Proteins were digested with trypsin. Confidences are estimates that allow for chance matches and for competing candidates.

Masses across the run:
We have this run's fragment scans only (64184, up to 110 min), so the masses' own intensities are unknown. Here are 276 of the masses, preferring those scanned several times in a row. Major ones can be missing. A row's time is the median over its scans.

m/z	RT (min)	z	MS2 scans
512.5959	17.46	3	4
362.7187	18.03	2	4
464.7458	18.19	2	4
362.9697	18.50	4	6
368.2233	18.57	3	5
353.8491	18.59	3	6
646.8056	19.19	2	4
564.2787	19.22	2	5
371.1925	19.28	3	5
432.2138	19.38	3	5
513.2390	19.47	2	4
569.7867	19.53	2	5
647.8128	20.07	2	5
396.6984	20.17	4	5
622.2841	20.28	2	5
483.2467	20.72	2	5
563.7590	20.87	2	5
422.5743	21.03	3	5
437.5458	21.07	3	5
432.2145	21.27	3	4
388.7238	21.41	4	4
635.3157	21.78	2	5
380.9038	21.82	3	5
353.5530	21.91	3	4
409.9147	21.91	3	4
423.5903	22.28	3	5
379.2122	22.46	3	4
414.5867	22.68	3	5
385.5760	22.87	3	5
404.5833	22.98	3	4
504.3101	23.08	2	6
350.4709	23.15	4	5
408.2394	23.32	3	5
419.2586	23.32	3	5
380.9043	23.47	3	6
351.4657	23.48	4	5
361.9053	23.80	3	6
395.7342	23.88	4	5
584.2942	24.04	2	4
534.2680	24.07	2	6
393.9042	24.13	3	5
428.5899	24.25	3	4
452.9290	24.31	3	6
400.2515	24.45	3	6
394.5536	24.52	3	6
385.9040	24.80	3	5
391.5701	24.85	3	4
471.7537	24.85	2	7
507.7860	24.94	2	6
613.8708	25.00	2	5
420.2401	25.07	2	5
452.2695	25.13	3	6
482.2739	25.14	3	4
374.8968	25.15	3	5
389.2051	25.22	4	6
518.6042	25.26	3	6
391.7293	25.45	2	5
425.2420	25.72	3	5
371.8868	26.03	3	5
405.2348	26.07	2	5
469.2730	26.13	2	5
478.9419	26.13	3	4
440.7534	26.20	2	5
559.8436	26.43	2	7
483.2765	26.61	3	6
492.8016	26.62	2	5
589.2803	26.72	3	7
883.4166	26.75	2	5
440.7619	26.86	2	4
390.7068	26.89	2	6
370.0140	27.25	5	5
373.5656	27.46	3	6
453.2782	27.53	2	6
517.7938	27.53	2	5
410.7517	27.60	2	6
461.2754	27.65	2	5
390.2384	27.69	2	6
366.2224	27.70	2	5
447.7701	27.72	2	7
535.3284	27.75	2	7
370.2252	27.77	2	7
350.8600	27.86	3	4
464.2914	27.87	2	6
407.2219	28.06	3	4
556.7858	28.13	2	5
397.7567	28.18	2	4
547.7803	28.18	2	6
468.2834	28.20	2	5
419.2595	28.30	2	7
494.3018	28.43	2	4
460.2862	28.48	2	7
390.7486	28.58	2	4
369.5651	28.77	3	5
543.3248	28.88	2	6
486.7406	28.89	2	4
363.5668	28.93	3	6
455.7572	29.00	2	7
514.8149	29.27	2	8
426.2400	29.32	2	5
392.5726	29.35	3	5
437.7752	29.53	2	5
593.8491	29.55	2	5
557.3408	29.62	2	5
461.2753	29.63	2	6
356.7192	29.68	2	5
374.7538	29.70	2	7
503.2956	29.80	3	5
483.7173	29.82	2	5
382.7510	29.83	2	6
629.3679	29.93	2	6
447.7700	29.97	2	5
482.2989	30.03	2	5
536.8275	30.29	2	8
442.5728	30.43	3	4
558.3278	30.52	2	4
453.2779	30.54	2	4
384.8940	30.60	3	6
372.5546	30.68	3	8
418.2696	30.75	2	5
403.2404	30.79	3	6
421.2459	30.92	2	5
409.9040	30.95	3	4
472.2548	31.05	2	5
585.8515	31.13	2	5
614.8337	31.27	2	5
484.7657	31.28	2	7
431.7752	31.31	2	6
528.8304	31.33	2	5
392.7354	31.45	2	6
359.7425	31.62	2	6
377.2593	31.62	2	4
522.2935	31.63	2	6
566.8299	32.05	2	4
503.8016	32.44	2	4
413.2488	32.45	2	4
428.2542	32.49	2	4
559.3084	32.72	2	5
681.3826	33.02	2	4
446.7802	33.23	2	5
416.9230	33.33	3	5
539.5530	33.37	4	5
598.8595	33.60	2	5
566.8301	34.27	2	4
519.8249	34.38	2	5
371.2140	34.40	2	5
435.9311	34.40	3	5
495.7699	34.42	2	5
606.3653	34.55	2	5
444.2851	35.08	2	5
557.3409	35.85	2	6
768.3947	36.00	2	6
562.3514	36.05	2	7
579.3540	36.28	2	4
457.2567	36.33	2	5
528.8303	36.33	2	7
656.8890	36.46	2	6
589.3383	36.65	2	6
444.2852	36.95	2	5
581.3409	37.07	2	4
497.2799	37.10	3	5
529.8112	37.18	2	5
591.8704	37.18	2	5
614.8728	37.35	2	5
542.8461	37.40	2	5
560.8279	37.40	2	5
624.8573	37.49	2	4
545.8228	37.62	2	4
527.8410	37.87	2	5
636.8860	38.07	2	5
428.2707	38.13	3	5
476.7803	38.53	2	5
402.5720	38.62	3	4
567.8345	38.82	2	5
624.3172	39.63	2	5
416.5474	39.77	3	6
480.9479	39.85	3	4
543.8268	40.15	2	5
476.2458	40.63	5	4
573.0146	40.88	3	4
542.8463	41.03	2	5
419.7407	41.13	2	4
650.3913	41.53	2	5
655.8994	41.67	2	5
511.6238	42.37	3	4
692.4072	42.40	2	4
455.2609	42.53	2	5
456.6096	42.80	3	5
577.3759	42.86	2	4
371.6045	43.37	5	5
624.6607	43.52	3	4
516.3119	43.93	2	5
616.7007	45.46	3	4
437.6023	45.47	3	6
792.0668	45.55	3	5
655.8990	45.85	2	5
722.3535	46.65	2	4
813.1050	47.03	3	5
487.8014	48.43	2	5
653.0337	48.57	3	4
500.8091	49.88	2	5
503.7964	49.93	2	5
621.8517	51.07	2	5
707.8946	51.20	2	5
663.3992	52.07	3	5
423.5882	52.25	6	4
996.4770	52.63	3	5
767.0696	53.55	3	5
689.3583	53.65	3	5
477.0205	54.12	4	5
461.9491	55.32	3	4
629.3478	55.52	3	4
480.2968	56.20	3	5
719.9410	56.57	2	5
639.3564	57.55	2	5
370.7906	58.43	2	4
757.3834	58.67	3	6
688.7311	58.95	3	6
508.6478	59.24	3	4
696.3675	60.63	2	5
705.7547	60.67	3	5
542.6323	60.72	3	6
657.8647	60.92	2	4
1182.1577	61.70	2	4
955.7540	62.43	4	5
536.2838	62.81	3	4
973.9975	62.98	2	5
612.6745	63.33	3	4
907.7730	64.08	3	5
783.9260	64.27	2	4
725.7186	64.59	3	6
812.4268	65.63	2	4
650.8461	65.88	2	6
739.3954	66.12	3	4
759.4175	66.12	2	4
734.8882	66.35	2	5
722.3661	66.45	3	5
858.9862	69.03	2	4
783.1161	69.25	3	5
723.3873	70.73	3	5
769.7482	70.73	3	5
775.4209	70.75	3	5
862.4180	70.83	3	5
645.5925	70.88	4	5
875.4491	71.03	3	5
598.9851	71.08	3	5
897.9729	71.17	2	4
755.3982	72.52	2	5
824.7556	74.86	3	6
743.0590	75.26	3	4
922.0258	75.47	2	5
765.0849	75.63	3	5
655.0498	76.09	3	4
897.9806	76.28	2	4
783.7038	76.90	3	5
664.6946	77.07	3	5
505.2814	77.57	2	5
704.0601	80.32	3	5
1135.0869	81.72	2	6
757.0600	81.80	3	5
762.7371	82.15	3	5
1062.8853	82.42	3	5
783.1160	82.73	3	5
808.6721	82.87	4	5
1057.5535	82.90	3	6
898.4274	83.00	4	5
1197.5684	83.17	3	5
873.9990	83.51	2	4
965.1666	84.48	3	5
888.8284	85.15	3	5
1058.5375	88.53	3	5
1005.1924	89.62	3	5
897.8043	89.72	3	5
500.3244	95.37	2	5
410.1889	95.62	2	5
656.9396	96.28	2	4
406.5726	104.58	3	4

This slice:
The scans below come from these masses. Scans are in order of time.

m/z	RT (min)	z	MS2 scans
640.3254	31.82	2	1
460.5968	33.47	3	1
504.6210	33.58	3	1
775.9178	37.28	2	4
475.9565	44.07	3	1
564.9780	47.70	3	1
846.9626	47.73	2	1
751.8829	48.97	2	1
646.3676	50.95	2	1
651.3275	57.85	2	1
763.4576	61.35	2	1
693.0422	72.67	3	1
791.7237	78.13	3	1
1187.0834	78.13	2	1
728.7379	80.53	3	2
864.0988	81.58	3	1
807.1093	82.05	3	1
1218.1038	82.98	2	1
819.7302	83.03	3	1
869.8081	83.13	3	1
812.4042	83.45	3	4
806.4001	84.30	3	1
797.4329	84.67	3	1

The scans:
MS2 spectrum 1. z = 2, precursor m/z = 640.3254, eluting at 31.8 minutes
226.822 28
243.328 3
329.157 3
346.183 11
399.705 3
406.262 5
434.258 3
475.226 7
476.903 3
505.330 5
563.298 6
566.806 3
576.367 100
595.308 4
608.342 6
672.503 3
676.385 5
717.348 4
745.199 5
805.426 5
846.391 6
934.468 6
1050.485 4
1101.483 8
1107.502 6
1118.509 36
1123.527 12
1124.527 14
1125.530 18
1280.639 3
First choice: [TMTpro]-EEIEENGR, 99%
Fragment matches:
- 346.183: y3
- 475.226: y4
- 717.348: y6
- 846.391: y7
- 434.258: b1
- 563.298: b2
- 676.385: b3
- 805.426: b4
- 934.468: b5
- 329.157: y3-NH3
- 406.262: a1

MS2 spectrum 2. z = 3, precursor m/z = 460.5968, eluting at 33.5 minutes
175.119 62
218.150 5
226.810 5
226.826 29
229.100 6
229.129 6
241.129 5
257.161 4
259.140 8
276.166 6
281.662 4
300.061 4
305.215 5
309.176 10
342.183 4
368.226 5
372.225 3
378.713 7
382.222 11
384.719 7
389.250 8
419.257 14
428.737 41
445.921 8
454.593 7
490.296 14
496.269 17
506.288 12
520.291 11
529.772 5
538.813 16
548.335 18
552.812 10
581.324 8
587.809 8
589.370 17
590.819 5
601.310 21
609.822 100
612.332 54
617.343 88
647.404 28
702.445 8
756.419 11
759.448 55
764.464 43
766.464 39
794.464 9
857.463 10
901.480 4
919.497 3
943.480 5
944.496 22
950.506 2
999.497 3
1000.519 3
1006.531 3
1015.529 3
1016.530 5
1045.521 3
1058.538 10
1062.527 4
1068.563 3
First choice: [TMTpro]-NSTRPMLTR, 99%
Fragment matches:
- 175.119: y1
- 276.166: y2
- 389.250: y3
- 520.291: y4
- 617.343: y5
- 309.176: y5 2+
- 419.257: b1
- 506.288: b2
- 382.222: b4 2+
- 496.269: b6 2+
- 552.812: b7 2+
- 259.140: y2-NH3
- 372.225: y3-NH3
- 756.419: y6-NH3
- 378.713: y6-NH3 2+
- 857.463: y7-NH3
- 944.496: y8-NH3
- 454.593: parent-H2O 3+
- 342.183: internal-PML
- 305.215: whole tag

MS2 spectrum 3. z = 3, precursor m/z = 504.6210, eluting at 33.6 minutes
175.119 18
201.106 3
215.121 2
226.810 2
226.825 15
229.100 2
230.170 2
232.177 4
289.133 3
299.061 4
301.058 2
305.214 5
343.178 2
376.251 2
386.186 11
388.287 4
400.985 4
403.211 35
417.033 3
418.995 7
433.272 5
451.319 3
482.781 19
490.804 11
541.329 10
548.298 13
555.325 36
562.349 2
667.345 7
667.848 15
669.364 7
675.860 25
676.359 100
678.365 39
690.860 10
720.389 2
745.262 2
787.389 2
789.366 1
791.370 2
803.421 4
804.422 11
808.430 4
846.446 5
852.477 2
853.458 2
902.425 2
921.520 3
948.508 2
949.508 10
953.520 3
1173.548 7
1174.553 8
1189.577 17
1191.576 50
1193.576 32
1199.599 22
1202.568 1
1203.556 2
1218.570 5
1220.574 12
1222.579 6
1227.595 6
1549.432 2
First choice: [TMTpro]-QDK[TMTpro]EPMR, 90%
Fragment matches:
- 175.119: y1
- 403.211: y3
- 482.781: y5 2+
- 433.272: b1
- 548.298: b2
- 490.804: b3 2+
- 555.325: b4 2+
- 289.133: y2-NH3
- 386.186: y3-NH3
- 305.214: whole tag

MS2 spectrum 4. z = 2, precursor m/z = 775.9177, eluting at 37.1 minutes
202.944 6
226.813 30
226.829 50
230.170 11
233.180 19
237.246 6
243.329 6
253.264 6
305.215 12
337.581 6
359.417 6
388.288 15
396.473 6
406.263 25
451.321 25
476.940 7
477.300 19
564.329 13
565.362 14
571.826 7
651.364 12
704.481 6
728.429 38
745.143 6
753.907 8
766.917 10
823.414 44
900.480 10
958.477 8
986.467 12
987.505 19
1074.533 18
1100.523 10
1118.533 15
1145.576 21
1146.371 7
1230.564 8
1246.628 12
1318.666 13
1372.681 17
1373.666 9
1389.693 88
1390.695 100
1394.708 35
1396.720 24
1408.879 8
First choice: [TMTpro]-TASSGDYNK[TMTpro], 99%
Fragment matches:
- 451.321: y1
- 565.362: y2
- 728.429: y3
- 900.480: y5
- 987.505: y6
- 1074.533: y7
- 1145.576: y8
- 406.263: b1
- 477.300: b2
- 564.329: b3
- 651.364: b4
- 823.414: b6
- 986.467: b7
- 1100.523: b8
- 958.477: a7
- 766.917: parent-H2O 2+
- 305.215: whole tag

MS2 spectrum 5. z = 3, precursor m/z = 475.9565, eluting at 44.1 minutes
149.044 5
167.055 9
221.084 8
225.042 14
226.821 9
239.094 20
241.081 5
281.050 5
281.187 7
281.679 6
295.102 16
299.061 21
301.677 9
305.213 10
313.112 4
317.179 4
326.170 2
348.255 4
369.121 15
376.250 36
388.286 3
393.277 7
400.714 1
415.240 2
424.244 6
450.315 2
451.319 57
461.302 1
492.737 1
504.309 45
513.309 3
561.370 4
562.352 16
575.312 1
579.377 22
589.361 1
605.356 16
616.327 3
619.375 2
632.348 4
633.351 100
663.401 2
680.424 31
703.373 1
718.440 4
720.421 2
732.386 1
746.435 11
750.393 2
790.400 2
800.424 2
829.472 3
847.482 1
First choice: [TMTpro]-AQEITQK[TMTpro], 99%
Fragment matches:
- 451.319: y1
- 579.377: y2
- 680.424: y3
- 376.250: b1
- 504.309: b2
- 633.351: b3
- 746.435: b4
- 847.482: b5
- 561.370: y2-H2O
- 562.352: y2-NH3
- 281.679: y2-NH3 2+
- 663.401: y3-NH3
- 616.327: b3-NH3
- 829.472: b5-H2O
- 348.255: a1
- 605.356: a3
- 718.440: a4
- 305.213: whole tag

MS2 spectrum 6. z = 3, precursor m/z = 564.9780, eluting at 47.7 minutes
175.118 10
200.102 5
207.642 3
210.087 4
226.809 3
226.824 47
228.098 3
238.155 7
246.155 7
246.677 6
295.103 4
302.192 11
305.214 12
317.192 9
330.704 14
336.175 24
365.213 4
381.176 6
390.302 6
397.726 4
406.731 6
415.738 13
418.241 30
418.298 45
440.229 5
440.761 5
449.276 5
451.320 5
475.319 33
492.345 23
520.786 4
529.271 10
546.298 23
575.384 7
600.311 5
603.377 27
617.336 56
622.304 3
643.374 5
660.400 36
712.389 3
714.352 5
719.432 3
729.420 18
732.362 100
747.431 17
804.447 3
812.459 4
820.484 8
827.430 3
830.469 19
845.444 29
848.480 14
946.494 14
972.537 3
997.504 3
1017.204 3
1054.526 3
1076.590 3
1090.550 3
First choice: [TMTpro]-LGQGSTLDAQTAAR, 99%
Fragment matches:
- 175.118: y1
- 246.155: y2
- 317.192: y3
- 418.241: y4
- 546.298: y5
- 617.336: y6
- 732.362: y7
- 845.444: y8
- 946.494: y9
- 1090.550: y11
- 418.298: b1
- 475.319: b2
- 603.377: b3
- 660.400: b4
- 747.431: b5
- 848.480: b6
- 1076.590: b8
- 529.271: y5-NH3
- 600.311: y6-NH3
- 714.352: y7-H2O
- 827.430: y8-H2O
- 643.374: b4-NH3
- 729.420: b5-H2O
- 830.469: b6-H2O
- 390.302: a1
- 575.384: a3
- 719.432: a5
- 820.484: a6
- 200.102: internal-AQ
- 305.214: whole tag

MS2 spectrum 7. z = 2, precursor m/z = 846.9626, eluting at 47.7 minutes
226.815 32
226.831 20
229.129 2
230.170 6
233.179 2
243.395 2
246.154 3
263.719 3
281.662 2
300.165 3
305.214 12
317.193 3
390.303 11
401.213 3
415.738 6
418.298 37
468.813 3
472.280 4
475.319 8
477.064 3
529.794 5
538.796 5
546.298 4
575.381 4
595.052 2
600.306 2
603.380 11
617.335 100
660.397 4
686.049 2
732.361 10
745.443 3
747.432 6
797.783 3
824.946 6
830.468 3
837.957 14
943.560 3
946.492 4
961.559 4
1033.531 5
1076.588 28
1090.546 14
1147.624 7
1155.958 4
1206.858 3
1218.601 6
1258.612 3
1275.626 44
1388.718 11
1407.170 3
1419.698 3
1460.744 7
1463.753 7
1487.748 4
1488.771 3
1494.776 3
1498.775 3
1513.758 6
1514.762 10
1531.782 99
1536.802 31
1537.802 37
Same neutral mass as scan 6, at another charge and at about the same time. Recurring here: scan 6's b8, y2, y3, y5, y6, y7, y9 and y11.
First choice: [TMTpro]-LGQGSTLDAQTAAR, 99%
Fragment matches:
- 246.154: y2
- 317.193: y3
- 546.298: y5
- 617.335: y6
- 732.361: y7
- 946.492: y9
- 1033.531: y10
- 1090.546: y11
- 1218.601: y12
- 1275.626: y13
- 418.298: b1
- 475.319: b2
- 603.380: b3
- 660.397: b4
- 747.432: b5
- 961.559: b7
- 1076.588: b8
- 1147.624: b9
- 229.129: y2-NH3
- 300.165: y3-NH3
- 401.213: y4-NH3
- 600.306: y6-NH3
- 830.468: b6-H2O
- 390.303: a1
- 575.381: a3
- 837.957: parent-H2O 2+
- 305.214: whole tag

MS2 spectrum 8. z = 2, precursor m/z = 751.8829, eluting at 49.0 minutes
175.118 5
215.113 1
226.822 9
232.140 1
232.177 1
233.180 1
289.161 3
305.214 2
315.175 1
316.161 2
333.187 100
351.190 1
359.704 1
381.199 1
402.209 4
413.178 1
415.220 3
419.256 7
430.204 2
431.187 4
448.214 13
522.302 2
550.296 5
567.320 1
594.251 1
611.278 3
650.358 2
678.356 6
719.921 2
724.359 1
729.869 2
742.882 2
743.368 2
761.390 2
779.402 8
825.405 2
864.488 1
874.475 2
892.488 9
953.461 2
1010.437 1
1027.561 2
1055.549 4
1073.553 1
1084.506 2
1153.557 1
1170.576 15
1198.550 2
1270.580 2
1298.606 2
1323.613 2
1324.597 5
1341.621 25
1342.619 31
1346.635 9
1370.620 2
First choice: [TMTpro]-NMQTLYN[Deamidated]TGR, 99%
Fragment matches:
- 175.118: y1
- 232.140: y2
- 333.187: y3
- 448.214: y4
- 611.278: y5
- 724.359: y6
- 825.405: y7
- 953.461: y8
- 1084.506: y9
- 419.256: b1
- 550.296: b2
- 678.356: b3
- 779.402: b4
- 892.488: b5
- 1055.549: b6
- 1170.576: b7
- 215.113: y2-NH3
- 315.175: y3-H2O
- 316.161: y3-NH3
- 430.204: y4-H2O
- 431.187: y4-NH3
- 594.251: y5-NH3
- 761.390: b4-H2O
- 874.475: b5-H2O
- 1153.557: b7-NH3
- 522.302: a2
- 650.358: a3
- 864.488: a5
- 1027.561: a6
- 742.882: parent-H2O 2+
- 743.368: parent-NH3 2+
- 305.214: whole tag

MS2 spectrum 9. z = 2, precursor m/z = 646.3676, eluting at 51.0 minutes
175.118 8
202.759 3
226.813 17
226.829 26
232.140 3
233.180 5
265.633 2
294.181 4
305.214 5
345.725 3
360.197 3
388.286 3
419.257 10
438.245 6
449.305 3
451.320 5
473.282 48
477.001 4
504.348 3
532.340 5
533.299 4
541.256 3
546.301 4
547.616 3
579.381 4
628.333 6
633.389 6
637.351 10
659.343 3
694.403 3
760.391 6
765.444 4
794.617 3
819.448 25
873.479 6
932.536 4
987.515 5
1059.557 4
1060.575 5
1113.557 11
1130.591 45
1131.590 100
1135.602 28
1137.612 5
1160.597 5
First choice: [TMTpro]-NITADLQGR, 99%
Fragment matches:
- 175.118: y1
- 232.140: y2
- 360.197: y3
- 473.282: y4
- 659.343: y6
- 760.391: y7
- 873.479: y8
- 419.257: b1
- 532.340: b2
- 633.389: b3
- 819.448: b5
- 932.536: b6
- 504.348: a2
- 305.214: whole tag

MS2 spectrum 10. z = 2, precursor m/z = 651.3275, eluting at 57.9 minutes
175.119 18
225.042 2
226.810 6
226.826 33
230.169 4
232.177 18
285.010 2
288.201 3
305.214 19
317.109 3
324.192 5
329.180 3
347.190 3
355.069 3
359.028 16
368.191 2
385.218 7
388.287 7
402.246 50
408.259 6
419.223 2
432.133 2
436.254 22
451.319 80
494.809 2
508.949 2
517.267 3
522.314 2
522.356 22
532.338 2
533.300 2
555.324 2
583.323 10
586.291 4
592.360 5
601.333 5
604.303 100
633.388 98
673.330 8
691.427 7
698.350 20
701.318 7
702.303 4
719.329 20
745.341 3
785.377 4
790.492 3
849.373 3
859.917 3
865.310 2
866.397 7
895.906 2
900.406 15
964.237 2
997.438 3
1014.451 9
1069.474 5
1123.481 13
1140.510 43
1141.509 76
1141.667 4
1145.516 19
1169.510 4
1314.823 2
First choice: [TMTpro]-MFN[Deamidated]SDNLR, 99%
Fragment matches:
- 175.119: y1
- 288.201: y2
- 402.246: y3
- 517.267: y4
- 604.303: y5
- 719.329: y6
- 866.397: y7
- 436.254: b1
- 583.323: b2
- 698.350: b3
- 785.377: b4
- 900.406: b5
- 1014.451: b6
- 385.218: y3-NH3
- 586.291: y5-H2O
- 701.318: y6-H2O
- 702.303: y6-NH3
- 849.373: y7-NH3
- 408.259: a1
- 555.324: a2
- 317.109: internal-SDN
- 432.133: internal-N[Deamidated]SDN
- 305.214: whole tag

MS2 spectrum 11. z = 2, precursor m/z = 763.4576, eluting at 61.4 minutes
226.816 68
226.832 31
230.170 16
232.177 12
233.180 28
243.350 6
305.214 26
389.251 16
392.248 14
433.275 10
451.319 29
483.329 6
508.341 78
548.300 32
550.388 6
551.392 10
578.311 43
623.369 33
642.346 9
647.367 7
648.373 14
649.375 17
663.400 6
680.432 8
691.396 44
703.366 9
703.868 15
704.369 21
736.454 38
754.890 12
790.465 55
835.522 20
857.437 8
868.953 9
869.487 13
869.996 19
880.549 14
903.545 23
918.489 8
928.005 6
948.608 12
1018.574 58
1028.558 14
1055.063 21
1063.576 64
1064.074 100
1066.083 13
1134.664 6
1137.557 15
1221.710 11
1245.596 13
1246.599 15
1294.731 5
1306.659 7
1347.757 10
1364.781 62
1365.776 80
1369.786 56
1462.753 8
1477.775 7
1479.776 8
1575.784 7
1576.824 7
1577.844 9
First choice: [TMTpro]-SGELVLDGK[TMTpro], 99%
Fragment matches:
- 451.319: y1
- 508.341: y2
- 623.369: y3
- 736.454: y4
- 835.522: y5
- 948.608: y6
- 1134.664: y8
- 392.248: b1
- 578.311: b3
- 691.396: b4
- 790.465: b5
- 903.545: b6
- 1018.574: b7
- 663.400: a4
- 305.214: whole tag

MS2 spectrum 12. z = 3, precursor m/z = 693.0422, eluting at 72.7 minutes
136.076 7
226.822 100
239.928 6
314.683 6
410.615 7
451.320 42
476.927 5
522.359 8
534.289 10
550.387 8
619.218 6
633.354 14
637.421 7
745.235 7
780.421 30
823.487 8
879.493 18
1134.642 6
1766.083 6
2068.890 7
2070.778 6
First choice: [TMTpro]-GGDVFVLDM[Oxidation]GESVK[TMTpro], 99%
Fragment matches:
- 451.320: y1
- 550.387: y2
- 637.421: y3
- 823.487: y5
- 534.289: b3
- 633.354: b4
- 780.421: b5
- 879.493: b6
- 1134.642: y8-CH4SO

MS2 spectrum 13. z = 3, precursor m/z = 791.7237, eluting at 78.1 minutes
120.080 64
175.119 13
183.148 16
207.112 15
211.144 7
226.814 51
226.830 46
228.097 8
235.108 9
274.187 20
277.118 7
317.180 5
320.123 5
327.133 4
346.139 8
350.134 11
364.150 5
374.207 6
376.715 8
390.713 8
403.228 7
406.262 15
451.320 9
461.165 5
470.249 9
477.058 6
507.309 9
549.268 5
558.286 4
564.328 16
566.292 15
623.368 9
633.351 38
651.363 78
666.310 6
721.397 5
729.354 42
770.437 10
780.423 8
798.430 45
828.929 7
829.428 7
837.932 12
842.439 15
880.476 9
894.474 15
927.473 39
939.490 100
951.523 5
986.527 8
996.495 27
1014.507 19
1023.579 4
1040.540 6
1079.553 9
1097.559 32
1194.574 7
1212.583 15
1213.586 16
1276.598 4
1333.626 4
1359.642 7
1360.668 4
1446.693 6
First choice: [TMTpro]-TTGSFESFDGTPIYYEVR, 99%
Fragment matches:
- 175.119: y1
- 274.187: y2
- 403.228: y3
- 566.292: y4
- 729.354: y5
- 842.439: y6
- 939.490: y7
- 470.249: y7 2+
- 1040.540: y8
- 1097.559: y9
- 1212.583: y10
- 1446.693: y12
- 406.262: b1
- 507.309: b2
- 564.328: b3
- 651.363: b4
- 798.430: b5
- 927.473: b6
- 1014.507: b7
- 1276.598: b9
- 1333.626: b10
- 549.268: y4-NH3
- 1079.553: y9-H2O
- 1194.574: y10-H2O
- 633.351: b4-H2O
- 780.423: b5-H2O
- 996.495: b7-H2O
- 623.368: a4
- 770.437: a5
- 183.148: internal-PI-CO
- 207.112: internal-SF-CO
- 211.144: internal-PI
- 235.108: internal-SF
- 277.118: internal-FE
- 320.123: internal-FDG
- 327.133: internal-YY
- 346.139: internal-SFE-H2O
- 350.134: internal-SFD
- 364.150: internal-SFE
- 374.207: internal-PIY
- 666.310: internal-PIYYE
- 120.080: F immonium
- 1213.586: y10 isotope

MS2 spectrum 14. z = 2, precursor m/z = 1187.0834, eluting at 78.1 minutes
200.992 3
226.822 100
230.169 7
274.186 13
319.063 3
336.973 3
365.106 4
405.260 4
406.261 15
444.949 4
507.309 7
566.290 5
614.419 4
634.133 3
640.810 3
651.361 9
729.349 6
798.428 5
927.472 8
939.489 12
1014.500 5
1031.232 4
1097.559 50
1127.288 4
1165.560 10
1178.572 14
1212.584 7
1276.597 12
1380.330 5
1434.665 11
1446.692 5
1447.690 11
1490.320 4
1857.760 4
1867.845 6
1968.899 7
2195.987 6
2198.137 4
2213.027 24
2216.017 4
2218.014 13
The same neutral mass as scan 13, at another charge and at about the same time. Shared peaks include scan 13's b9, y2, y4, y5, y7, y9, y10 and y12.
First choice: [TMTpro]-TTGSFESFDGTPIYYEVR, 99%
Fragment matches:
- 274.186: y2
- 566.290: y4
- 729.349: y5
- 939.489: y7
- 1097.559: y9
- 1212.584: y10
- 1446.692: y12
- 406.261: b1
- 507.309: b2
- 651.361: b4
- 798.428: b5
- 927.472: b6
- 1014.500: b7
- 1276.597: b9
- 1434.665: b11
- 1178.572: parent-NH3 2+

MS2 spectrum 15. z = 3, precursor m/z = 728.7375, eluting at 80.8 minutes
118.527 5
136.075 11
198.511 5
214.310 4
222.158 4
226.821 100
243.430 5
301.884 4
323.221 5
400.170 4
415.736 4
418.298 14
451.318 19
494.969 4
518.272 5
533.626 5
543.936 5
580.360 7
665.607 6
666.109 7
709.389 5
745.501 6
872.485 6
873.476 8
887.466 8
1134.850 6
First choice: unassigned

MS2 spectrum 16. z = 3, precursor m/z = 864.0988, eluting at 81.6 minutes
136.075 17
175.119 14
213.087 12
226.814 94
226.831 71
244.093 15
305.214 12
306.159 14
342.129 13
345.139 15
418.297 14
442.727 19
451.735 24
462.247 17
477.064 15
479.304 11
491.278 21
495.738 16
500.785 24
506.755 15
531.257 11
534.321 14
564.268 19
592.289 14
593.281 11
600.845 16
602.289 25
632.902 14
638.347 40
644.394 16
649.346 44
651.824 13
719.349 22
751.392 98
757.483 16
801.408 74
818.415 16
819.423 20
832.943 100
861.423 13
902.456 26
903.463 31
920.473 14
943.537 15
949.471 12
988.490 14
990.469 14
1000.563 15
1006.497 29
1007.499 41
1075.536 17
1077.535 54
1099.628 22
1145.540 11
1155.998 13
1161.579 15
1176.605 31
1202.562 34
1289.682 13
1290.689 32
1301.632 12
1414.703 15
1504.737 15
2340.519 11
First choice: [TMTpro]-AGTDPDEAVQQVQNQLQSAMR, 90%
Fragment matches:
- 175.119: y1
- 306.159: y2
- 592.289: y5
- 1075.536: y9
- 651.824: y11 2+
- 534.321: b3
- 649.346: b4
- 861.423: b6
- 990.469: b7
- 305.214: whole tag

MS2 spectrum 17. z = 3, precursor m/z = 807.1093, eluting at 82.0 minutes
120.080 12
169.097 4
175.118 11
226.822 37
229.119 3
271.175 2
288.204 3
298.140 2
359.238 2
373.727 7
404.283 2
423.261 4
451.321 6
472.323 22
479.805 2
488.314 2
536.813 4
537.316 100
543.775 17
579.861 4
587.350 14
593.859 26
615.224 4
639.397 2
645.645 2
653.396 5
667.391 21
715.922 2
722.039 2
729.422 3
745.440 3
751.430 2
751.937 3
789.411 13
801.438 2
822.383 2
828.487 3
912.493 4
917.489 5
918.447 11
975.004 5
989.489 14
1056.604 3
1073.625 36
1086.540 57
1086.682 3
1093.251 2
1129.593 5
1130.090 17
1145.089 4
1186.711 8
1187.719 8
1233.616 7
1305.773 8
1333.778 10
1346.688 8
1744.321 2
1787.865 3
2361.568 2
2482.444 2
First choice: [TMTpro]-VRGEVIDIFPAESDDIALR, 99%
Fragment matches:
- 175.118: y1
- 288.204: y2
- 359.238: y3
- 472.323: y4
- 587.350: y5
- 789.411: y7
- 918.447: y8
- 989.489: y9
- 1086.540: y10
- 543.775: y10 2+
- 1233.616: y11
- 1346.688: y12
- 404.283: b1
- 373.727: b4 2+
- 423.261: b5 2+
- 479.805: b6 2+
- 1073.625: b7
- 537.316: b7 2+
- 1186.711: b8
- 593.859: b8 2+
- 1333.778: b9
- 667.391: b9 2+
- 715.922: b10 2+
- 751.430: b11 2+
- 271.175: y2-NH3
- 729.422: b4-NH3
- 828.487: b5-NH3
- 1056.604: b7-NH3
- 801.438: parent-NH3 3+
- 169.097: internal-PA
- 229.119: internal-EV
- 298.140: internal-PAE
- 615.224: internal-PAESDD
- 120.080: F immonium
- 751.937: b11 2+ isotope
- 1187.719: b8 isotope

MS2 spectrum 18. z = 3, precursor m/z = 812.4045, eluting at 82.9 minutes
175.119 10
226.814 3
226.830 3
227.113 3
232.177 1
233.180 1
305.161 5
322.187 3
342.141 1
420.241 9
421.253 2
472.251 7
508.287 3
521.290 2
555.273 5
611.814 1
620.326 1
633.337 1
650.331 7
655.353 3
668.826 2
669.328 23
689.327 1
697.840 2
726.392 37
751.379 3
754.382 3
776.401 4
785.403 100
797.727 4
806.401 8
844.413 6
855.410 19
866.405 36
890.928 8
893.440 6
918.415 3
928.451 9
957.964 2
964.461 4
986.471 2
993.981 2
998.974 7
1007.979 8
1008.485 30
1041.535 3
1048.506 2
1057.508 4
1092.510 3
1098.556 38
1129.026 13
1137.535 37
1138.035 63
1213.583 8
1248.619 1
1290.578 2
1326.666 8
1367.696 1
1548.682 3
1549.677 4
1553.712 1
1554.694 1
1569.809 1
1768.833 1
First choice: [TMTpro]-DTETDSRLDGLSDAFSVFR, 99%
Fragment matches:
- 175.119: y1
- 322.187: y2
- 421.253: y3
- 508.287: y4
- 655.353: y5
- 726.392: y6
- 928.451: y8
- 1041.535: y9
- 1098.556: y10
- 1213.583: y11
- 1326.666: y12
- 1569.809: y14
- 785.403: y14 2+
- 893.440: y16 2+
- 957.964: y17 2+
- 1008.485: y18 2+
- 420.241: b1
- 521.290: b2
- 650.331: b3
- 751.379: b4
- 866.405: b5
- 555.273: b7 2+
- 611.814: b8 2+
- 669.328: b9 2+
- 697.840: b10 2+
- 754.382: b11 2+
- 855.410: b13 2+
- 890.928: b14 2+
- 964.461: b15 2+
- 1007.979: b16 2+
- 1057.508: b17 2+
- 305.161: y2-NH3
- 776.401: y14-H2O 2+
- 1768.833: y16-NH3
- 1092.510: b7-NH3
- 689.327: b10-NH3 2+
- 998.974: b16-H2O 2+
- 1048.506: b17-H2O 2+
- 806.401: parent-H2O 3+
- 472.251: internal-DSRL

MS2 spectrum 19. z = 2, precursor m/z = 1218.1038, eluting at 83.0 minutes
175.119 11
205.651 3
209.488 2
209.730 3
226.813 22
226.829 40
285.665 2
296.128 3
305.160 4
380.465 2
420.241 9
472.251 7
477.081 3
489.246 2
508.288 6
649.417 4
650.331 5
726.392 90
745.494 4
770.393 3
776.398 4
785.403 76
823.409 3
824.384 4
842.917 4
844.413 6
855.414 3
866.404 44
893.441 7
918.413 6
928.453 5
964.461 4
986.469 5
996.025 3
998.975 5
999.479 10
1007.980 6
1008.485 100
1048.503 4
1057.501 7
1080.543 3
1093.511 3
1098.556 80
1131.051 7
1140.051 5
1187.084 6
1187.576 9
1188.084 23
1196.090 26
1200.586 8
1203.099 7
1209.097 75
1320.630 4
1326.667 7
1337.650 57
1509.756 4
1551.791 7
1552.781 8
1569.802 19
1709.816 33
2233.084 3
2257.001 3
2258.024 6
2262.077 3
The same neutral mass as scan 18, at another charge and at about the same time. Recurring here: scan 18's y6, y8, y10, y12, y14, y14 2+, y16 2+ and y18 2+.
First choice: [TMTpro]-DTETDSRLDGLSDAFSVFR, 99%
Fragment matches:
- 175.119: y1
- 508.288: y4
- 726.392: y6
- 928.453: y8
- 1098.556: y10
- 1326.667: y12
- 1569.802: y14
- 785.403: y14 2+
- 842.917: y15 2+
- 893.441: y16 2+
- 1008.485: y18 2+
- 420.241: b1
- 650.331: b3
- 866.404: b5
- 1337.650: b9
- 1709.816: b13
- 855.414: b13 2+
- 964.461: b15 2+
- 1007.980: b16 2+
- 1131.051: b18 2+
- 305.160: y2-NH3
- 823.409: y7-H2O
- 1080.543: y10-H2O
- 1551.791: y14-H2O
- 1552.781: y14-NH3
- 776.398: y14-H2O 2+
- 1320.630: b9-NH3
- 998.975: b16-H2O 2+
- 1048.503: b17-H2O 2+
- 1209.097: parent-H2O 2+
- 472.251: internal-DSRL
- 999.479: b16-H2O 2+ isotope

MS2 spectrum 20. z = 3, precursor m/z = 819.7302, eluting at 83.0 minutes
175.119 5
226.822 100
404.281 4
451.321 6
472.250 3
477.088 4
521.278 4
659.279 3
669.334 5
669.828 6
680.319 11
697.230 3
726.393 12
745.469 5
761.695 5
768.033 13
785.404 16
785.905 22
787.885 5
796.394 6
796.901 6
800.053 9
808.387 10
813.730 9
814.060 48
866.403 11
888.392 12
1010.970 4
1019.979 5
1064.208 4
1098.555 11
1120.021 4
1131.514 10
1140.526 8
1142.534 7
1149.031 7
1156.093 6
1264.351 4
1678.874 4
First choice: [TMTpro]-DTETDSRLDGLSDAFSVFR plus a sodium ion in place of a proton (+21.982 Da), site not determined, 40%
Fragment matches:
- 175.119: y1
- 726.393: y6
- 521.278: y9 2+
- 1098.555: y10
- 785.404: y14 2+
- 888.392: b5
- 1131.514: b7
- 680.319: b9 2+
- 866.403: b13 2+
- 813.730: parent-H2O 3+
- 814.060: parent-NH3 3+
- 472.250: internal-DSRL
- 785.905: y14 2+ isotope

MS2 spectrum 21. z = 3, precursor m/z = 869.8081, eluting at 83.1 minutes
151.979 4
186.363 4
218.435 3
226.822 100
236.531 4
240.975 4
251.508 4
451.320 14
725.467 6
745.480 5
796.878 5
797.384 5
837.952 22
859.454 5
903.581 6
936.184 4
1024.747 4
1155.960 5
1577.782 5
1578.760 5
First choice: no confident match

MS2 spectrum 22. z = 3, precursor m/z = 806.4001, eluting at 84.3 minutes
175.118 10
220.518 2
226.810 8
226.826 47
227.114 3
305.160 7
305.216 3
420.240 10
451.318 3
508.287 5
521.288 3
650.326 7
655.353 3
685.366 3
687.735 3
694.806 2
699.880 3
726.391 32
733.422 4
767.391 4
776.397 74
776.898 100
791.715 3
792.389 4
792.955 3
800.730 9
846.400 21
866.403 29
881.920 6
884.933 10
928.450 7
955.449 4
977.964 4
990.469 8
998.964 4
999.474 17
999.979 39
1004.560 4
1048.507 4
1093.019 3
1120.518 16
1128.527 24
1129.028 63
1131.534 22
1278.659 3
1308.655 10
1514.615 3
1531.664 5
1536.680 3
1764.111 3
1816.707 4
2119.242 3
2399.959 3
Against scan 18, the neutral mass is about 18.01 Da lighter. Recurring here: scan 18's b2, b3, b5, y1, y4, y5, y6 and y8. Moved by the same mass, divided by the ion's charge: that scan's b13 2+ to 846.400, b14 2+ to 881.920, b15 2+ to 955.449, b16 2+ to 998.964, b17 2+ to 1048.507.
First choice: [TMTpro]-DTETDSRLD[Dehydrated]GLSDAFSVFR, 75%; or [TMTpro]-DTETDS[Dehydrated]RLDGLSDAFSVFR, 5%
Fragment matches (top candidate):
- 175.118: y1
- 508.287: y4
- 655.353: y5
- 726.391: y6
- 928.450: y8
- 1308.655: y12
- 776.397: y14 2+
- 999.474: y18 2+
- 420.240: b1
- 521.288: b2
- 650.326: b3
- 866.403: b5
- 846.400: b13 2+
- 881.920: b14 2+
- 955.449: b15 2+
- 998.964: b16 2+
- 1048.507: b17 2+
- 305.160: y2-NH3
- 767.391: y14-H2O 2+
- 800.730: parent-NH3 3+
- 776.898: y14 2+ isotope
- 999.979: y18 2+ isotope

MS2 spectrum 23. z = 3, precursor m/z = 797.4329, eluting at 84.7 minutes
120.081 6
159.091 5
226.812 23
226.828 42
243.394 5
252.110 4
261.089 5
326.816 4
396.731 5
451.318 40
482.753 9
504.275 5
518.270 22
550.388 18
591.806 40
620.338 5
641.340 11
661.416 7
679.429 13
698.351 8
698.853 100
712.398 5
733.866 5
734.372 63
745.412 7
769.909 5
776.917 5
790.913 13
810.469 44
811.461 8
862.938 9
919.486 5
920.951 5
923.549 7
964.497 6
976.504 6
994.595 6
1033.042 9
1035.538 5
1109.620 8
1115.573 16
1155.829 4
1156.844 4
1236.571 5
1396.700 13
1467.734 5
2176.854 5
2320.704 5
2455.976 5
First choice: [TMTpro]-RGTSEEAFVDAIMEVK[TMTpro], 99%
Fragment matches:
- 451.318: y1
- 550.388: y2
- 679.429: y3
- 810.469: y4
- 923.549: y5
- 994.595: y6
- 1109.620: y7
- 964.497: b6
- 482.753: b6 2+
- 1035.538: b7
- 518.270: b7 2+
- 591.806: b8 2+
- 641.340: b9 2+
- 1396.700: b10
- 698.853: b10 2+
- 1467.734: b11
- 734.372: b11 2+
- 790.913: b12 2+
- 920.951: b14 2+
- 661.416: y3-H2O
- 396.731: y4-H2O 2+
- 769.909: y11-NH3 2+
- 261.089: internal-ME
- 120.081: F immonium

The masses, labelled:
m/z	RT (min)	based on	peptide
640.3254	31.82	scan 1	[TMTpro]-EEIEENGR
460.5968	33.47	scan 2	[TMTpro]-NSTRPMLTR
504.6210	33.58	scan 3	[TMTpro]-QDK[TMTpro]EPMR
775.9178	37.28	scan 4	[TMTpro]-TASSGDYNK[TMTpro]
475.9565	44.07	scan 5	[TMTpro]-AQEITQK[TMTpro]
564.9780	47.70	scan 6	[TMTpro]-LGQGSTLDAQTAAR
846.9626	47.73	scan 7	[TMTpro]-LGQGSTLDAQTAAR
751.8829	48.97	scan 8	[TMTpro]-NMQTLYN[Deamidated]TGR
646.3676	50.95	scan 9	[TMTpro]-NITADLQGR
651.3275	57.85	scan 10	[TMTpro]-MFN[Deamidated]SDNLR
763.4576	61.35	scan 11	[TMTpro]-SGELVLDGK[TMTpro]
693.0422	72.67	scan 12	[TMTpro]-GGDVFVLDM[Oxidation]GESVK[TMTpro]
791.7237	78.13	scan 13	[TMTpro]-TTGSFESFDGTPIYYEVR
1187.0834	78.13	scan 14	[TMTpro]-TTGSFESFDGTPIYYEVR
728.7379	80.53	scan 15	unassigned
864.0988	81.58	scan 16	[TMTpro]-AGTDPDEAVQQVQNQLQSAMR
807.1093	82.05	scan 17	[TMTpro]-VRGEVIDIFPAESDDIALR
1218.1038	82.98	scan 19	[TMTpro]-DTETDSRLDGLSDAFSVFR
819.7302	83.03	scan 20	[TMTpro]-DTETDSRLDGLSDAFSVFR with a sodium ion in place of a proton (+21.982 Da); the site is not settled (only a guess)
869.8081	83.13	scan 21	unassigned
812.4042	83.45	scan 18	[TMTpro]-DTETDSRLDGLSDAFSVFR
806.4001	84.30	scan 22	[TMTpro]-DTETDSRLD[Dehydrated]GLSDAFSVFR (uncertain)
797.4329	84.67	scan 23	[TMTpro]-RGTSEEAFVDAIMEVK[TMTpro]